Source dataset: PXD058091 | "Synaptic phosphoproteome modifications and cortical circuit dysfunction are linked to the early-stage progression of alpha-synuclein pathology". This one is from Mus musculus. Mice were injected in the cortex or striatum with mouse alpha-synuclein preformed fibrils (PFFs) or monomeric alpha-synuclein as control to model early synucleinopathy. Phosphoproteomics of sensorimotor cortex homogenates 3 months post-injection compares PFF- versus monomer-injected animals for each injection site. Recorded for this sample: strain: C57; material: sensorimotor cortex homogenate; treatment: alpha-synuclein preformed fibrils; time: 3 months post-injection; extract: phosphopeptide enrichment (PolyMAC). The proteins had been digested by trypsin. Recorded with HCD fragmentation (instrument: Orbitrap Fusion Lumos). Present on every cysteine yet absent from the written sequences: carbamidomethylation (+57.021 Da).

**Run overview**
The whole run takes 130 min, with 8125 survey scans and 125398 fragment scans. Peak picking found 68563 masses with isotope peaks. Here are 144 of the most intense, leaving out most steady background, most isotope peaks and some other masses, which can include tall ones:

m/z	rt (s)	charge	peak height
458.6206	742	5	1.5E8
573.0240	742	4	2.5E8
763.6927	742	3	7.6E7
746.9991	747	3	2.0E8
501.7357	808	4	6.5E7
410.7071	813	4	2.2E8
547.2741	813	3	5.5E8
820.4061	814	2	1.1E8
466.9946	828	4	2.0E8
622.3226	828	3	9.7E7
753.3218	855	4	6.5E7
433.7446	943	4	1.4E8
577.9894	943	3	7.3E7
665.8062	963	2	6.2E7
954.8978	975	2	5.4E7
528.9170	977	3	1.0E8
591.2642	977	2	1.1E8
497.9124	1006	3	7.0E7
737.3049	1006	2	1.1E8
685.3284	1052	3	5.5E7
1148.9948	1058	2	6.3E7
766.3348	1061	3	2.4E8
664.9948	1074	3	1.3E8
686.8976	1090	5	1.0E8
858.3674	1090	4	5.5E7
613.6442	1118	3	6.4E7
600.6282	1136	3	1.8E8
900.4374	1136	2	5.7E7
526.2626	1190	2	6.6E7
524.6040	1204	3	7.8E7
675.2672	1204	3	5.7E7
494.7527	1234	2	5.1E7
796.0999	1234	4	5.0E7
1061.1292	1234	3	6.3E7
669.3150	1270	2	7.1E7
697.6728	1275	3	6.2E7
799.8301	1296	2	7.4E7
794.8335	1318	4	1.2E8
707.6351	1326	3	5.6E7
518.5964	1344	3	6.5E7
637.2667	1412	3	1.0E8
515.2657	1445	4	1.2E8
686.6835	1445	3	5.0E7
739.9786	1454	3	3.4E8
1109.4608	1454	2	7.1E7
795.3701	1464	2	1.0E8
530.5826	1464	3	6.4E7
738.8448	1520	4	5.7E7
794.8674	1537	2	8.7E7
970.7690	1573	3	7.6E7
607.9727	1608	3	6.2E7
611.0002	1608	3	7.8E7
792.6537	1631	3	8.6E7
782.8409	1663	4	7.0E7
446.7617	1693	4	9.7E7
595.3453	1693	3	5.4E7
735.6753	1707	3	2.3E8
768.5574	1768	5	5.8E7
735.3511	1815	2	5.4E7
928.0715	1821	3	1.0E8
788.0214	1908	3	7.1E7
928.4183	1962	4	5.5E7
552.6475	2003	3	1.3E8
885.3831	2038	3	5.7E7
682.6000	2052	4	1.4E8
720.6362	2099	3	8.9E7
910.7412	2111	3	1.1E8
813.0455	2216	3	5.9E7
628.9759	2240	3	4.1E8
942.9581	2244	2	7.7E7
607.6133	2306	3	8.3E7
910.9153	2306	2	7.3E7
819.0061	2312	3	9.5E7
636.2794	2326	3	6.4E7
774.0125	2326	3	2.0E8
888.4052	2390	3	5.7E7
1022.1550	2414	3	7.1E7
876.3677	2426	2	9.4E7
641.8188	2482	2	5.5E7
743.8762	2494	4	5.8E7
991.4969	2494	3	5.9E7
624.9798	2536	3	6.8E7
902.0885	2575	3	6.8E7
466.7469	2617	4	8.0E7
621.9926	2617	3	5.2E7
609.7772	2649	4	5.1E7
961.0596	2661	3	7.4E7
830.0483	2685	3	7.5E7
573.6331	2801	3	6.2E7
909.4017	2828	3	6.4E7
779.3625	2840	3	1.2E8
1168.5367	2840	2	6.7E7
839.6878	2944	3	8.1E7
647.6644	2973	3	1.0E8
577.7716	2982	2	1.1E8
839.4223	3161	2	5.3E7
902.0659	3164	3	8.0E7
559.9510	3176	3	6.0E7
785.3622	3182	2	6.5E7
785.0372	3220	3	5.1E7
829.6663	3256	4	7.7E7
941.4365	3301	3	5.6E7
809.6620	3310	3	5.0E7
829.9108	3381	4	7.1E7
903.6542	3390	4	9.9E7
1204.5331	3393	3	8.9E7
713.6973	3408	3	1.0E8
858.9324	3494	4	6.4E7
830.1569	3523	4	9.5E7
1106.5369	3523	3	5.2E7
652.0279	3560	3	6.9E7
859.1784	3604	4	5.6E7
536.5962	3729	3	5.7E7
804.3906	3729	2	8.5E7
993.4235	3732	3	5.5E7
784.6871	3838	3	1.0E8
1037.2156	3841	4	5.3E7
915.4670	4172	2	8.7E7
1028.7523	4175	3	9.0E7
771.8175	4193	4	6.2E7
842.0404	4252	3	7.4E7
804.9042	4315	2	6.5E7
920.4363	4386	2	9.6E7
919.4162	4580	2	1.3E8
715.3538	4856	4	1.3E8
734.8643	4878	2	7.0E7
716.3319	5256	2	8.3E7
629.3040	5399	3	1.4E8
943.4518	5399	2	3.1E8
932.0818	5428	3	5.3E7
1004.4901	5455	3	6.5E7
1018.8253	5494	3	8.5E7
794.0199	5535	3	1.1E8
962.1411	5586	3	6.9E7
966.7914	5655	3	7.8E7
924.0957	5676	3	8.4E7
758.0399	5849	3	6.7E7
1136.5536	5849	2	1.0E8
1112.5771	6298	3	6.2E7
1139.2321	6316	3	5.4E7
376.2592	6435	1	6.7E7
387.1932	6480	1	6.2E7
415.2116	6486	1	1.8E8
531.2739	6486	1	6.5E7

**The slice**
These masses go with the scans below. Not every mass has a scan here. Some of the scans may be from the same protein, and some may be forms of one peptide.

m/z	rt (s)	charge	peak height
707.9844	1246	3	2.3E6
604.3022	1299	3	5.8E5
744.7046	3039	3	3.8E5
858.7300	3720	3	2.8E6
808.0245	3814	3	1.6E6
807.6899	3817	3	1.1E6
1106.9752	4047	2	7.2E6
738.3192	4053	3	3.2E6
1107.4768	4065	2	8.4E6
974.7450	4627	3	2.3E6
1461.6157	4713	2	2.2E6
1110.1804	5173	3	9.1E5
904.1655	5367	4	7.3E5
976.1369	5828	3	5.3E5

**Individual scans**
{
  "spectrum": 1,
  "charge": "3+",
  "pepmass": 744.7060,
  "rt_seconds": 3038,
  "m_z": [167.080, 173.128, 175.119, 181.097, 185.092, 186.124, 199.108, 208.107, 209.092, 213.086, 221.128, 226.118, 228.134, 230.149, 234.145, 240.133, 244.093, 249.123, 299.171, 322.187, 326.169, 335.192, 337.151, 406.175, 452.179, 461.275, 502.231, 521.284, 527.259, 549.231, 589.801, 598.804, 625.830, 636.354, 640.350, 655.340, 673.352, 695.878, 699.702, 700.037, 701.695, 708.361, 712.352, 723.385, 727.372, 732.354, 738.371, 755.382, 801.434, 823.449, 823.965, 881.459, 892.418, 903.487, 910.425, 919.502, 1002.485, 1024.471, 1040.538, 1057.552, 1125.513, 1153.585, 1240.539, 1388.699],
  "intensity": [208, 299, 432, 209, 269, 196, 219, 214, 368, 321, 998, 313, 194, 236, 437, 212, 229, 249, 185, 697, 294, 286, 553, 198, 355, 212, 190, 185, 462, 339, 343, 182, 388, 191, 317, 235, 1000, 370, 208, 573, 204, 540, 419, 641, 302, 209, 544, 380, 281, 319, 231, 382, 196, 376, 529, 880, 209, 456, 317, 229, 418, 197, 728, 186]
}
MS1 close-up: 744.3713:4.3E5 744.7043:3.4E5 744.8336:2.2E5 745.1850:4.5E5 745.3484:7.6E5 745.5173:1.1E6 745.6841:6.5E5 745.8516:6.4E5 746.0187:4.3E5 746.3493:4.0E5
Putative peptide: EPQDPLKLHSS(ph)PVSSTLTSK as its M+1 isotope [fair]; else EPQDPLKLHS(ph)SPVSSTLTSK as its M+1 isotope [speculative]
Protein: Protein bassoon (Bsn, O88737)
Matched peaks, taking the likeliest candidate: a2 199.108, b2-H2O 209.092, y2 234.145, int. DPL 326.169, y3 335.192, b3-H2O 337.151, b4-H2O 452.179, b5-H2O 549.231, y6 636.354, y7 723.385, precursor-H2O+++ 738.371, y16++ 881.459, b16++ 892.418, b8-H2O 903.487, y9 919.502

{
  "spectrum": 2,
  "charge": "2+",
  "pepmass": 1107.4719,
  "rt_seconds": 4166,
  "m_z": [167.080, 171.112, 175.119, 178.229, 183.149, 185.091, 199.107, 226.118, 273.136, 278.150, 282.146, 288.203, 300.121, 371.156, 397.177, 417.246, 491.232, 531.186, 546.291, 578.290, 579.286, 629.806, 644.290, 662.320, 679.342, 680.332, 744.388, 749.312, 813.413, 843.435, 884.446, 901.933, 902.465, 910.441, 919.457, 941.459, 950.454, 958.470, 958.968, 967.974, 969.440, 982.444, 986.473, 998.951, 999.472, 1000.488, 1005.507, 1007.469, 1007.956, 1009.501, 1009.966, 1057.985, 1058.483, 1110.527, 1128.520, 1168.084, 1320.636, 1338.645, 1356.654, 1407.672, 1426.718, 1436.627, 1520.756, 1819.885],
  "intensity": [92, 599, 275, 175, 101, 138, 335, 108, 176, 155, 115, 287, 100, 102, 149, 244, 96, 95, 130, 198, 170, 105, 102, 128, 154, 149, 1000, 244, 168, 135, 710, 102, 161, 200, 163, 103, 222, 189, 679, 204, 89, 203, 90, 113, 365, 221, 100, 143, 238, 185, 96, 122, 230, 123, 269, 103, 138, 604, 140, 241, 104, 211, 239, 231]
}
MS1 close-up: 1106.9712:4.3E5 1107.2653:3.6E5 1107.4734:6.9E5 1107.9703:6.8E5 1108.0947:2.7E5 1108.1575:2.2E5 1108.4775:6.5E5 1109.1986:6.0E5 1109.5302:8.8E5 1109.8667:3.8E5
Putative peptide: TPPSNLS(ph)PIEDAS(ph)PTEELR as its M+1 isotope [good]; else TPPS(ph)NLSPIEDAS(ph)PTEELR as its M+1 isotope [speculative]
Protein: Protein bassoon (Bsn, O88737) (or a close relative)
Matched peaks, taking the likeliest candidate: int. PS-H2O 167.080, a2 171.112, y1 175.119, int. PS 185.091, b2 199.107, b3-H2O 278.150, int. PPS 282.146, y2 288.203, y3 417.246, y4 546.291, b7-H3PO4 679.342, y6 744.388, y7-H3PO4 813.413, y8-H3PO4 884.446, b9-H2O 969.440, y9-H3PO4 999.472, y18-H3PO4++ 1007.469, precursor-H3PO4++ 1057.985, precursor-H3PO4++ M+1 1058.483, y10-H3PO4 1128.520, y12-H3PO4 1338.645, y12 1436.627

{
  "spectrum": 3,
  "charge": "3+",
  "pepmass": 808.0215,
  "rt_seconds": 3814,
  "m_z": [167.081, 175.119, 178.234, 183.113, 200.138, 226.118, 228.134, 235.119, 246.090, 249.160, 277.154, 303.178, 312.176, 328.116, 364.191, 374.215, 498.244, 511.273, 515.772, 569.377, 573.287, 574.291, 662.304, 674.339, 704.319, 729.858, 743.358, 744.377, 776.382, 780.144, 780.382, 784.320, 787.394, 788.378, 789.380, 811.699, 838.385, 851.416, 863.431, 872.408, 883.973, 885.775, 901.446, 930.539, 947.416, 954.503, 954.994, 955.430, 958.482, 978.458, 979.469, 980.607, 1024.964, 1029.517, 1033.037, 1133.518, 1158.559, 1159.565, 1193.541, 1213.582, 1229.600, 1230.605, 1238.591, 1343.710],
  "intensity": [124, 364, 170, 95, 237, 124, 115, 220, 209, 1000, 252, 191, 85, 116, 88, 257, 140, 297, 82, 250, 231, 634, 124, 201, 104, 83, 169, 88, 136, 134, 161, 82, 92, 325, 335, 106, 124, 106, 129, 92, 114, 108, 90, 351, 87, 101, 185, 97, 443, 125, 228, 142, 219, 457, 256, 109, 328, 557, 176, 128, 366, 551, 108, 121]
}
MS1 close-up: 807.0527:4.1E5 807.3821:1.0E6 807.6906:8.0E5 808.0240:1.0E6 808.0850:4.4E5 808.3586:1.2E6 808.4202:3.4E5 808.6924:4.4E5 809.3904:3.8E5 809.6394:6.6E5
Putative peptide: LYSSMSDT(ph)NLAEAGLNYHAQR as its M+1 isotope [speculative]; else LYSS(ph)MSDTNLAEAGLNYHAQR as its M+1 isotope [speculative]; else LYSSMS(ph)DTNLAEAGLNYHAQR as its M+1 isotope [speculative]; else LYS(ph)SMSDTNLAEAGLNYHAQR as its M+1 isotope [speculative]
Protein: Protein bassoon (Bsn, O88737)
Matched peaks, taking the likeliest candidate: y1 175.119, a2 249.160, b2 277.154, y2 303.178, b3 364.191, y3 374.215, y4 511.273, y5 674.339, b7 784.320, y6 788.378, y6 M+1 789.380, y8 958.482, y9 1029.517, y10 1158.559, y10 M+1 1159.565, y11 1229.600, y11 M+1 1230.605

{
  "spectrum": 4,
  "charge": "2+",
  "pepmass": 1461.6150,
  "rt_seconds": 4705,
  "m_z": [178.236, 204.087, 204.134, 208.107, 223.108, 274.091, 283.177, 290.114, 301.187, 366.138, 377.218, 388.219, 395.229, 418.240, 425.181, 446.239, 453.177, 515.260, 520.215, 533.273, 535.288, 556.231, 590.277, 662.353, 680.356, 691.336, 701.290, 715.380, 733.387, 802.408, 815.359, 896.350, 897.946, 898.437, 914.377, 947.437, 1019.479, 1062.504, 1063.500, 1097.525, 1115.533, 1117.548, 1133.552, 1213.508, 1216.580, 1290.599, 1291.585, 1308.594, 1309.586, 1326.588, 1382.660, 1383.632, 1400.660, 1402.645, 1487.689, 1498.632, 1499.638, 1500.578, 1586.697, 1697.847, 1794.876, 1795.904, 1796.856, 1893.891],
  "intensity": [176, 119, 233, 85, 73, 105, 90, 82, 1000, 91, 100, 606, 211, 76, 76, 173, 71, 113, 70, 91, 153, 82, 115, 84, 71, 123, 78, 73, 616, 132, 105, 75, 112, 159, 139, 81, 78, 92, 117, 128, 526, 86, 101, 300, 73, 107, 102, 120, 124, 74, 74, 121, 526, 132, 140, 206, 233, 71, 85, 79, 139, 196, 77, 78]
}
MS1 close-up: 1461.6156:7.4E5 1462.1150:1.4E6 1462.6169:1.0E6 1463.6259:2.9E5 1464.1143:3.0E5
Putative peptide: GYSYFTGSS(ph)PPLSPSTPSES(ph)PTFSPGK [tentative]; else GYSYFTGS(ph)SPPLSPSTPSES(ph)PTFSPGK [speculative]; else GYS(ph)YFTGSSPPLSPSTPSES(ph)PTFSPGK [speculative]; else GYSYFT(ph)GSSPPLSPSTPSES(ph)PTFSPGK [speculative]
Protein: Protein bassoon (Bsn, O88737)
Matched peaks, taking the likeliest candidate: y2 204.134, y3-H2O 283.177, b3-H2O 290.114, y3 301.187, y4 388.219, int. PPLS 395.229, b4-H2O 453.177, y5 535.288, y13++ 701.290, y7-H2O 715.380, y7 733.387, y8-H3PO4 802.408, y18-H3PO4++ 897.946, y11-H3PO4 1115.533, y11 1213.508, y12-H3PO4 1216.580, b13-H3PO4 1326.588, y14-H3PO4 1400.660, y15-H3PO4 1487.689, y14 1498.632, y14 M+1 1499.638, y17-H3PO4 1697.847, y18-H3PO4 1794.876

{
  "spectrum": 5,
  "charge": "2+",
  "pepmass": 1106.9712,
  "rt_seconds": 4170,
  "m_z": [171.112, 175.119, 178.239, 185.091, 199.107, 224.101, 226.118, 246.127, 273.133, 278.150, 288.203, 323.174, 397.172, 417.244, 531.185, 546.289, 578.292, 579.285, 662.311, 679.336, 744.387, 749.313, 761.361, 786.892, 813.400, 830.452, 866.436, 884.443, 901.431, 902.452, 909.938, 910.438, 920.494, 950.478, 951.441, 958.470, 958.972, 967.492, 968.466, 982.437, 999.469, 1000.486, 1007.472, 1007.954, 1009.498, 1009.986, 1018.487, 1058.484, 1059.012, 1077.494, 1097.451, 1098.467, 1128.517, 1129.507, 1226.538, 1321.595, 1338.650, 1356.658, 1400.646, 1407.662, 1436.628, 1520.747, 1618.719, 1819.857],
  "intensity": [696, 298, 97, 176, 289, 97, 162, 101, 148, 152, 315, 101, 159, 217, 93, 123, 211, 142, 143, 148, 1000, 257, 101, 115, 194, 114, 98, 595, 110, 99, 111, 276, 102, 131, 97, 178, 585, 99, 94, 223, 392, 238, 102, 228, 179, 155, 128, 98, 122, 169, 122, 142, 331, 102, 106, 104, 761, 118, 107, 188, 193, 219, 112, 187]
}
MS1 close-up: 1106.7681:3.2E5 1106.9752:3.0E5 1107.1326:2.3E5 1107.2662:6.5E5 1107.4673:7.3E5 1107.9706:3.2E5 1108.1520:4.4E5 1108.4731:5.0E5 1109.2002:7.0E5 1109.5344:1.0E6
Putative peptide: TPPSNLS(ph)PIEDAS(ph)PTEELR [good]
Protein: Protein bassoon (Bsn, O88737) (or a close relative)
Matched peaks: a2 171.112, y1 175.119, int. PS 185.091, b2 199.107, b3-H2O 278.150, y2 288.203, y3 417.244, y4 546.289, b7-H3PO4 679.336, y6 744.387, y8-H3PO4 884.443, y9-H3PO4 999.469, y9 1097.451, precursor-NH3++ 1098.467, y10-H3PO4 1128.517, y12-H3PO4 1338.650, y12 1436.628

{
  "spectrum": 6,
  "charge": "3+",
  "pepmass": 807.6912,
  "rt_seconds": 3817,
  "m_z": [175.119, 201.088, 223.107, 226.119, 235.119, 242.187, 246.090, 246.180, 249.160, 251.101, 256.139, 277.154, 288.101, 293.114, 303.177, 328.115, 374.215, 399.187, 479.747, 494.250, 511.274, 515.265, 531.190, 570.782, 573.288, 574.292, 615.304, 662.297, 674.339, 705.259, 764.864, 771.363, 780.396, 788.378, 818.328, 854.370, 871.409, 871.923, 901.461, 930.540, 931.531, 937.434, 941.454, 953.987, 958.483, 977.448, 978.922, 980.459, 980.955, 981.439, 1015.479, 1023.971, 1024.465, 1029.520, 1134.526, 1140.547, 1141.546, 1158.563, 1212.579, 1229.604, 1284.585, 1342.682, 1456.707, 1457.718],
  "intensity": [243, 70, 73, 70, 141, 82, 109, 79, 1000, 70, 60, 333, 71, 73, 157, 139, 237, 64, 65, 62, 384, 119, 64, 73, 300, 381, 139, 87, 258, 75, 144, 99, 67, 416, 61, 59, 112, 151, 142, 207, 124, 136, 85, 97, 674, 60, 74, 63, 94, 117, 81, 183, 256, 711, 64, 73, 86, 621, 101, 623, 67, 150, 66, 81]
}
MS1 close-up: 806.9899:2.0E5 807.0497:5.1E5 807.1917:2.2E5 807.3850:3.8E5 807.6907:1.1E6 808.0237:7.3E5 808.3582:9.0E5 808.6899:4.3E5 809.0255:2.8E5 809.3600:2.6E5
Putative peptide: LYSSMS(ph)DTNLAEAGLNYHAQR [fair]; else LYSS(ph)MSDTNLAEAGLNYHAQR [speculative]; else LYSSMSDT(ph)NLAEAGLNYHAQR [speculative]
Protein: Protein bassoon (Bsn, O88737)
Matched peaks, taking the likeliest candidate: y1 175.119, int. AE 201.088, int. YS-CO 223.107, a2 249.160, int. YS 251.101, y4++ 256.139, b2 277.154, y2 303.177, y3 374.215, y8++ 479.747, y4-NH3 494.250, y4 511.274, y9++ 515.265, y10-H2O++ 570.782, y11++ 615.304, y5 674.339, y6 788.378, y16-H3PO4++ 871.409, y7 901.461, y8-NH3 941.454, y8 958.483, y18-H3PO4++ 980.459, y18-H3PO4++ M+1 980.955, y19-H3PO4++ 1023.971, y19-H3PO4++ M+1 1024.465, y9 1029.520, y10-H2O 1140.547, y10-NH3 1141.546, y10 1158.563, y11-NH3 1212.579, y11 1229.604, y12 1342.682

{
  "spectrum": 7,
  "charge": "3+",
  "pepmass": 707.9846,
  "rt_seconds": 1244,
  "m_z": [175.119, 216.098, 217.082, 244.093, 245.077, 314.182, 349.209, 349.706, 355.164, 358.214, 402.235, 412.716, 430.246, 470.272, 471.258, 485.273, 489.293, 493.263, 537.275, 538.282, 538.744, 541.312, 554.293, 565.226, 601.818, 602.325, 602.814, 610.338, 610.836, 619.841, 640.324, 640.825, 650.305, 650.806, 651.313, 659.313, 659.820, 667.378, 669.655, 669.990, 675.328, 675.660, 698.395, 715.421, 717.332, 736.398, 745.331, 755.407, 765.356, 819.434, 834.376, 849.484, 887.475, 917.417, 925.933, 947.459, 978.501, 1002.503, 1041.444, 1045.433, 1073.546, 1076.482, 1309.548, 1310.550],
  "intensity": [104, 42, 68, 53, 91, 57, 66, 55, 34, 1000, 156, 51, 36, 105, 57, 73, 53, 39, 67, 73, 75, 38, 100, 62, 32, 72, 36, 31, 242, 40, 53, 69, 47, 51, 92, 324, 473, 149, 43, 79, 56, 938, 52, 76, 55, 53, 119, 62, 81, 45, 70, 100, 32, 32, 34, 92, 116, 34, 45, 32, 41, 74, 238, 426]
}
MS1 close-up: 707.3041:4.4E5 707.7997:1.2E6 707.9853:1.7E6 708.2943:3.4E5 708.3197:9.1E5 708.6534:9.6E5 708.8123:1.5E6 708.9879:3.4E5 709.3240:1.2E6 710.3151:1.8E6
Putative peptide: LRDACEPES(ph)GPDPSTVRR [tentative]
Protein: Protein bassoon (Bsn, O88737), if the peptide is right
Matched peaks: y1 175.119, y6-H2O++ 349.209, y6-NH3++ 349.706, y6++ 358.214, int. PSTVR 541.312, y12-H3PO4++ 640.324, y12-H3PO4++ M+1 640.825, precursor-H3PO4+++ 675.328, y6-NH3 698.395, y6 715.421, a6 717.332, b6 745.331, b12-H3PO4 1309.548

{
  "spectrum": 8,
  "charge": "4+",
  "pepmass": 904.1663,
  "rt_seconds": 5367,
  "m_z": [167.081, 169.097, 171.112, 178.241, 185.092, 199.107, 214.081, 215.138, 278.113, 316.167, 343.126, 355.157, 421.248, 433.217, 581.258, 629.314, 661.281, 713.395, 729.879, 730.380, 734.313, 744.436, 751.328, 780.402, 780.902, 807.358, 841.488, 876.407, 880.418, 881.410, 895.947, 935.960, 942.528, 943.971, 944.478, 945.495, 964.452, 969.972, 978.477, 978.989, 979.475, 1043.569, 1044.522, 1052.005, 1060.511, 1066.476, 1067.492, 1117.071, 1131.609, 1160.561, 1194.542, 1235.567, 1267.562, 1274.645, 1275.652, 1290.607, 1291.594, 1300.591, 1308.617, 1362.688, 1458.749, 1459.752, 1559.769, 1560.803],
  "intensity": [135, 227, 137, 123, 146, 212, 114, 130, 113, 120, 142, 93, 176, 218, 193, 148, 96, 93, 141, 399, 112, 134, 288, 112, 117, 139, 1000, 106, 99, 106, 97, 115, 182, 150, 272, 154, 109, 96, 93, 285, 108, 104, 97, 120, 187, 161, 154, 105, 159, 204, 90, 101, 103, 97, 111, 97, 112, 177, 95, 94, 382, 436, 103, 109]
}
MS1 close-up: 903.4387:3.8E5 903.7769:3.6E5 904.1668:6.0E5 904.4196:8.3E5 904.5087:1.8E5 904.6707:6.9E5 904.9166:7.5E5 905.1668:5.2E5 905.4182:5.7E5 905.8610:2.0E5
Putative peptide: SGSEYNLPAFMSLYS(ph)PTETPSGSSTTPSSGRPLK [fair]; else SGSEYNLPAFMSLY(ph)SPTETPSGSSTTPSSGRPLK [speculative]
Protein: Protein bassoon (Bsn, O88737)
Matched peaks, taking the likeliest candidate: b3-H2O 214.081, int. PAF 316.167, b4-H2O 343.126, y8++ 421.248, y13-NH3++ 629.314, y15++ 729.879, b7-NH3 734.313, y7 744.436, b7 751.328, y16++ 780.402, y16++ M+1 780.902, y8 841.488, y9 942.528, y19++ 943.971, y19++ M+1 944.478, y20-H3PO4++ 978.477, y10 1043.569, b10 1066.476, y13 1274.645, y13 M+1 1275.652, y15 1458.749, y15 M+1 1459.752

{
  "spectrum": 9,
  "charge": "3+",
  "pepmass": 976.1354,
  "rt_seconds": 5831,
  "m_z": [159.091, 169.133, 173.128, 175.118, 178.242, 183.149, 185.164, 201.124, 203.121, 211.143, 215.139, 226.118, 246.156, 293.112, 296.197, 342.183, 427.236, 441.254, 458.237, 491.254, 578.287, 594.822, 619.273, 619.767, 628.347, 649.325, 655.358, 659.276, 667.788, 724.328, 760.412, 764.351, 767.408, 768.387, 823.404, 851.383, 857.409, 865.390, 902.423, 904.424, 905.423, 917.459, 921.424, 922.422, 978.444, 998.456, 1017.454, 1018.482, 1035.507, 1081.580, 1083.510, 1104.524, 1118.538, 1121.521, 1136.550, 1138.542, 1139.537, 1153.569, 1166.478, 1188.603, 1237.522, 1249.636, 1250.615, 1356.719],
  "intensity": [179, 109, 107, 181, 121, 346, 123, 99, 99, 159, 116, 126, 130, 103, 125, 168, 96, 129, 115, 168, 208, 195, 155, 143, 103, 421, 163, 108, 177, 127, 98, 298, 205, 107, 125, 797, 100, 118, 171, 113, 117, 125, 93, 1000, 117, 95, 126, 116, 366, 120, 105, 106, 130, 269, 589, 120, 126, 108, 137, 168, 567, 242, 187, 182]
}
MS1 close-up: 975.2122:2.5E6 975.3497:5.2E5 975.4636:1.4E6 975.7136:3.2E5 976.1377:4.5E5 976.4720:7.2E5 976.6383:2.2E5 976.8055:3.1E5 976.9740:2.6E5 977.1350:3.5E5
Putative peptide: LVWQQSS(ph)QEAPIMVITLASDASSQTR [tentative]; else LVWQQS(ph)SQEAPIMVITLASDASSQTR [tentative]
Protein: Protein bassoon (Bsn, O88737)
Matched peaks, taking the likeliest candidate: imm(W) 159.091, y1 175.118, int. PI-CO 183.149, a2 185.164, int. PI 211.143, int. IT 215.139, int. PIM 342.183, int. PIMV 441.254, y4 491.254, y5 578.287, y6 649.325, b5 655.358, y7 764.351, y8 851.383, y24+++ 905.423, y9 922.422, y10-NH3 1018.482, y10 1035.507, y11-H2O 1118.538, y11 1136.550, b10-H3PO4 1139.537, b9 1166.478, b10 1237.522, y12 1249.636

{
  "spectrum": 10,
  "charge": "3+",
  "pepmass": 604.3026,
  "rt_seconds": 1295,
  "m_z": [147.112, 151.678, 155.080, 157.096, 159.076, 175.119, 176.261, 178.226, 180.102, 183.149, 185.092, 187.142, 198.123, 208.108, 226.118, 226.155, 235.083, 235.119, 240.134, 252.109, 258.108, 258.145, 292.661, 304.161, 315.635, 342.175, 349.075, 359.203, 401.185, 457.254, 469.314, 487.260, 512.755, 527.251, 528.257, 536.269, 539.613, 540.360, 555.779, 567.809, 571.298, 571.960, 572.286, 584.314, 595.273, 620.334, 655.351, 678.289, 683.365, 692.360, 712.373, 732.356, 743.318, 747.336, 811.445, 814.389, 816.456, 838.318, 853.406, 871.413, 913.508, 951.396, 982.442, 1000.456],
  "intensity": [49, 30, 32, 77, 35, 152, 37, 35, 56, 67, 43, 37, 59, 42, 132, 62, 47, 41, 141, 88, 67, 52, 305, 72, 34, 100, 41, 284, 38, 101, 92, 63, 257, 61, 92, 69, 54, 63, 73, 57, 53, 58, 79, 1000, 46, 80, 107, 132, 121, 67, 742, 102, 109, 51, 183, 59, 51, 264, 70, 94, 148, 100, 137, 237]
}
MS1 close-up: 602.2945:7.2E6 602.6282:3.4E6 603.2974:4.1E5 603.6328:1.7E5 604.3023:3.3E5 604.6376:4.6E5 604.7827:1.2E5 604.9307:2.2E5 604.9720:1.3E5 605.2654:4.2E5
Putative peptide: EKPLSGGDSEVGAPQPSR [firm]
Protein: Protein bassoon (Bsn, O88737)
Matched peaks: int. VG 157.096, y1 175.119, int. PS 185.092, int. PQ-CO 198.123, int. PQ 226.118, int. KP 226.155, b2-H2O 240.134, b2 258.145, y5++ 292.661, y3-NH3 342.175, y3 359.203, y4 487.260, y5 584.314, y6 655.351, y7 712.373, y8 811.445, b9-H2O 853.406, b9 871.413, b10-H2O 982.442, b10 1000.456

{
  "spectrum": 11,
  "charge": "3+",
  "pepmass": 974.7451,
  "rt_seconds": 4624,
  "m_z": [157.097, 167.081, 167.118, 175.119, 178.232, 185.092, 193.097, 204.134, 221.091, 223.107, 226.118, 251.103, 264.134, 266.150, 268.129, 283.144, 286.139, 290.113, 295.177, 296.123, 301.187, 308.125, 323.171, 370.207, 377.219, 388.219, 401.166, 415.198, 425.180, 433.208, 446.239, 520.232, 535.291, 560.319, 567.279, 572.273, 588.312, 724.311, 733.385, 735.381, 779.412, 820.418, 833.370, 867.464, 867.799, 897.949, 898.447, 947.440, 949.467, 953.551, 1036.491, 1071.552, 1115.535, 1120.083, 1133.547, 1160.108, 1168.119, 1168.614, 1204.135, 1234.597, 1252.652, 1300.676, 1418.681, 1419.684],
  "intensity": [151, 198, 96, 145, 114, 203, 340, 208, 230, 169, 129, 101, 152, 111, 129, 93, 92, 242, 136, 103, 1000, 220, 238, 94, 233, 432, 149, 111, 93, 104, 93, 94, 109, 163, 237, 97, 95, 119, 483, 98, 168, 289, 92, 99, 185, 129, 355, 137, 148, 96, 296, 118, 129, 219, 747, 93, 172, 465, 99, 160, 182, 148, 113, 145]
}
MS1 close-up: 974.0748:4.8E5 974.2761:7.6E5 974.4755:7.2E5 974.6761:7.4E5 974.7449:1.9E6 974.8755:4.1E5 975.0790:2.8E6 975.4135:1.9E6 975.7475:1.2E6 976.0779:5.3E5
Putative peptide: GYSYFTGSS(ph)PPLS(ph)PSTPSESPTFSPGK [tentative]; else GYSYFT(ph)GSSPPLS(ph)PSTPSESPTFSPGK [speculative]; else GYSYFTGS(ph)SPPLS(ph)PSTPSESPTFSPGK [speculative]
Protein: Protein bassoon (Bsn, O88737)
Matched peaks, taking the likeliest candidate: int. PS-CO 157.097, int. PS-H2O 167.081, int. PS 185.092, a2 193.097, y2 204.134, b2 221.091, int. YS-CO 223.107, int. YS 251.103, int. PST-H2O 268.129, int. PST 286.139, b3-H2O 290.113, y3 301.187, b3 308.125, y4-H2O 370.207, y4 388.219, int. PSES 401.166, int. SPTF 433.208, y5 535.291, y11++ 567.279, y7 733.385, y8 820.418, y18-H3PO4++ 897.949, y9 949.467, y10 1036.491, y11-H2O 1115.535, y11 1133.547, y12 1234.597, y14 1418.681, y14 M+1 1419.684

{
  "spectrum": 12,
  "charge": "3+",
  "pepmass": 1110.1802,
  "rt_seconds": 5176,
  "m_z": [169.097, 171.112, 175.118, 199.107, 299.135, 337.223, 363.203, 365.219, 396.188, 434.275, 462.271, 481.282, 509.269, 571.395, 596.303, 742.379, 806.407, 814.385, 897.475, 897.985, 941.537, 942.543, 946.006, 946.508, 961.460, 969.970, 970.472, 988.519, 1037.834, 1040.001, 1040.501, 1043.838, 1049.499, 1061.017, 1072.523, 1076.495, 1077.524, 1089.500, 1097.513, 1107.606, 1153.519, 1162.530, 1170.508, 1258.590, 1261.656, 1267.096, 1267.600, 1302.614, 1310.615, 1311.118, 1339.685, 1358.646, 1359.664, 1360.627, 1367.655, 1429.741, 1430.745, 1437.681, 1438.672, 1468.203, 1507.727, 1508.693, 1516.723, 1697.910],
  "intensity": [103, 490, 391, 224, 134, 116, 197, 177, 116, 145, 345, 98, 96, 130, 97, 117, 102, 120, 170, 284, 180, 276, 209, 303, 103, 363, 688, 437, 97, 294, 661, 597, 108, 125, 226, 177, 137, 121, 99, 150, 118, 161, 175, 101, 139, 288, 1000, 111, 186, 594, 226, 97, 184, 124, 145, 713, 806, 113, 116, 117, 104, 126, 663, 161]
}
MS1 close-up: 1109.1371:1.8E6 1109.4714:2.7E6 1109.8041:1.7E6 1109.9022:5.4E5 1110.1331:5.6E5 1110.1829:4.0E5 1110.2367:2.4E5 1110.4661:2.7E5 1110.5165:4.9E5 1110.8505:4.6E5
Putative peptide: TPPSNLSPIEDAS(ph)PTEELRQAAEMEELHR as its M+1 isotope [fair]
Protein: Protein bassoon (Bsn, O88737) (or a close relative), if the peptide is right
Matched peaks: a2 171.112, y1 175.118, b2 199.107, y13++ 806.407, y6 814.385, y16-NH3++ 961.460, y16++ 969.970, y16++ M+1 970.472, y18-H3PO4++ 1040.001, y18-H3PO4++ M+1 1040.501, y19-H3PO4++ 1097.513, y22-H3PO4++ 1267.096, y22-H3PO4++ M+1 1267.600, y23-H3PO4++ 1310.615, y23-H3PO4++ M+1 1311.118, b27++ 1508.693

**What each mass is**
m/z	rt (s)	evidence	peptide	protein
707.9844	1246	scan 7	LRDACEPES(ph)GPDPSTVRR (uncertain)	Bsn, if the peptide is right
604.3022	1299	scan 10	EKPLSGGDSEVGAPQPSR	Bsn
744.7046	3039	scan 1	EPQDPLKLHSS(ph)PVSSTLTSK as its M+1 isotope (site uncertain)	Bsn
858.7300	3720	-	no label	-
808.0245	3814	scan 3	LYSSMSDT(ph)NLAEAGLNYHAQR as its M+1 isotope (site uncertain)	Bsn
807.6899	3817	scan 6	LYSSMS(ph)DTNLAEAGLNYHAQR (site uncertain)	Bsn
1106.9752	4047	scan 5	TPPSNLS(ph)PIEDAS(ph)PTEELR	Bsn (or a close relative)
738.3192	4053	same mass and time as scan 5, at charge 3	TPPSNLS(ph)PIEDAS(ph)PTEELR	Bsn (or a close relative)
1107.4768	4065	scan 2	TPPSNLS(ph)PIEDAS(ph)PTEELR as its M+1 isotope (site uncertain)	Bsn (or a close relative)
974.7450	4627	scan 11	GYSYFTGSS(ph)PPLS(ph)PSTPSESPTFSPGK (site uncertain)	Bsn
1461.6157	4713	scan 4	GYSYFTGSS(ph)PPLSPSTPSES(ph)PTFSPGK (site uncertain)	Bsn
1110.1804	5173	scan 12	TPPSNLSPIEDAS(ph)PTEELRQAAEMEELHR as its M+1 isotope (uncertain)	Bsn (or a close relative), if the peptide is right
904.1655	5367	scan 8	SGSEYNLPAFMSLYS(ph)PTETPSGSSTTPSSGRPLK (site uncertain)	Bsn
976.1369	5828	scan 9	LVWQQSS(ph)QEAPIMVITLASDASSQTR (site uncertain)	Bsn

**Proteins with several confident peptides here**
- Scans 1, 2, 3, 4, 5, 6, 8, 9, 10 and 11: 7 peptides of Protein bassoon (Bsn, O88737). These scans cover residues 1102-1120, 1159-1192, 1360-1379, 1456-1500, 1548-1573 and 1985-2005 of its 3942 residues. 1 of the peptides could also come from a close relative. Scans 7 and 12 may belong here too.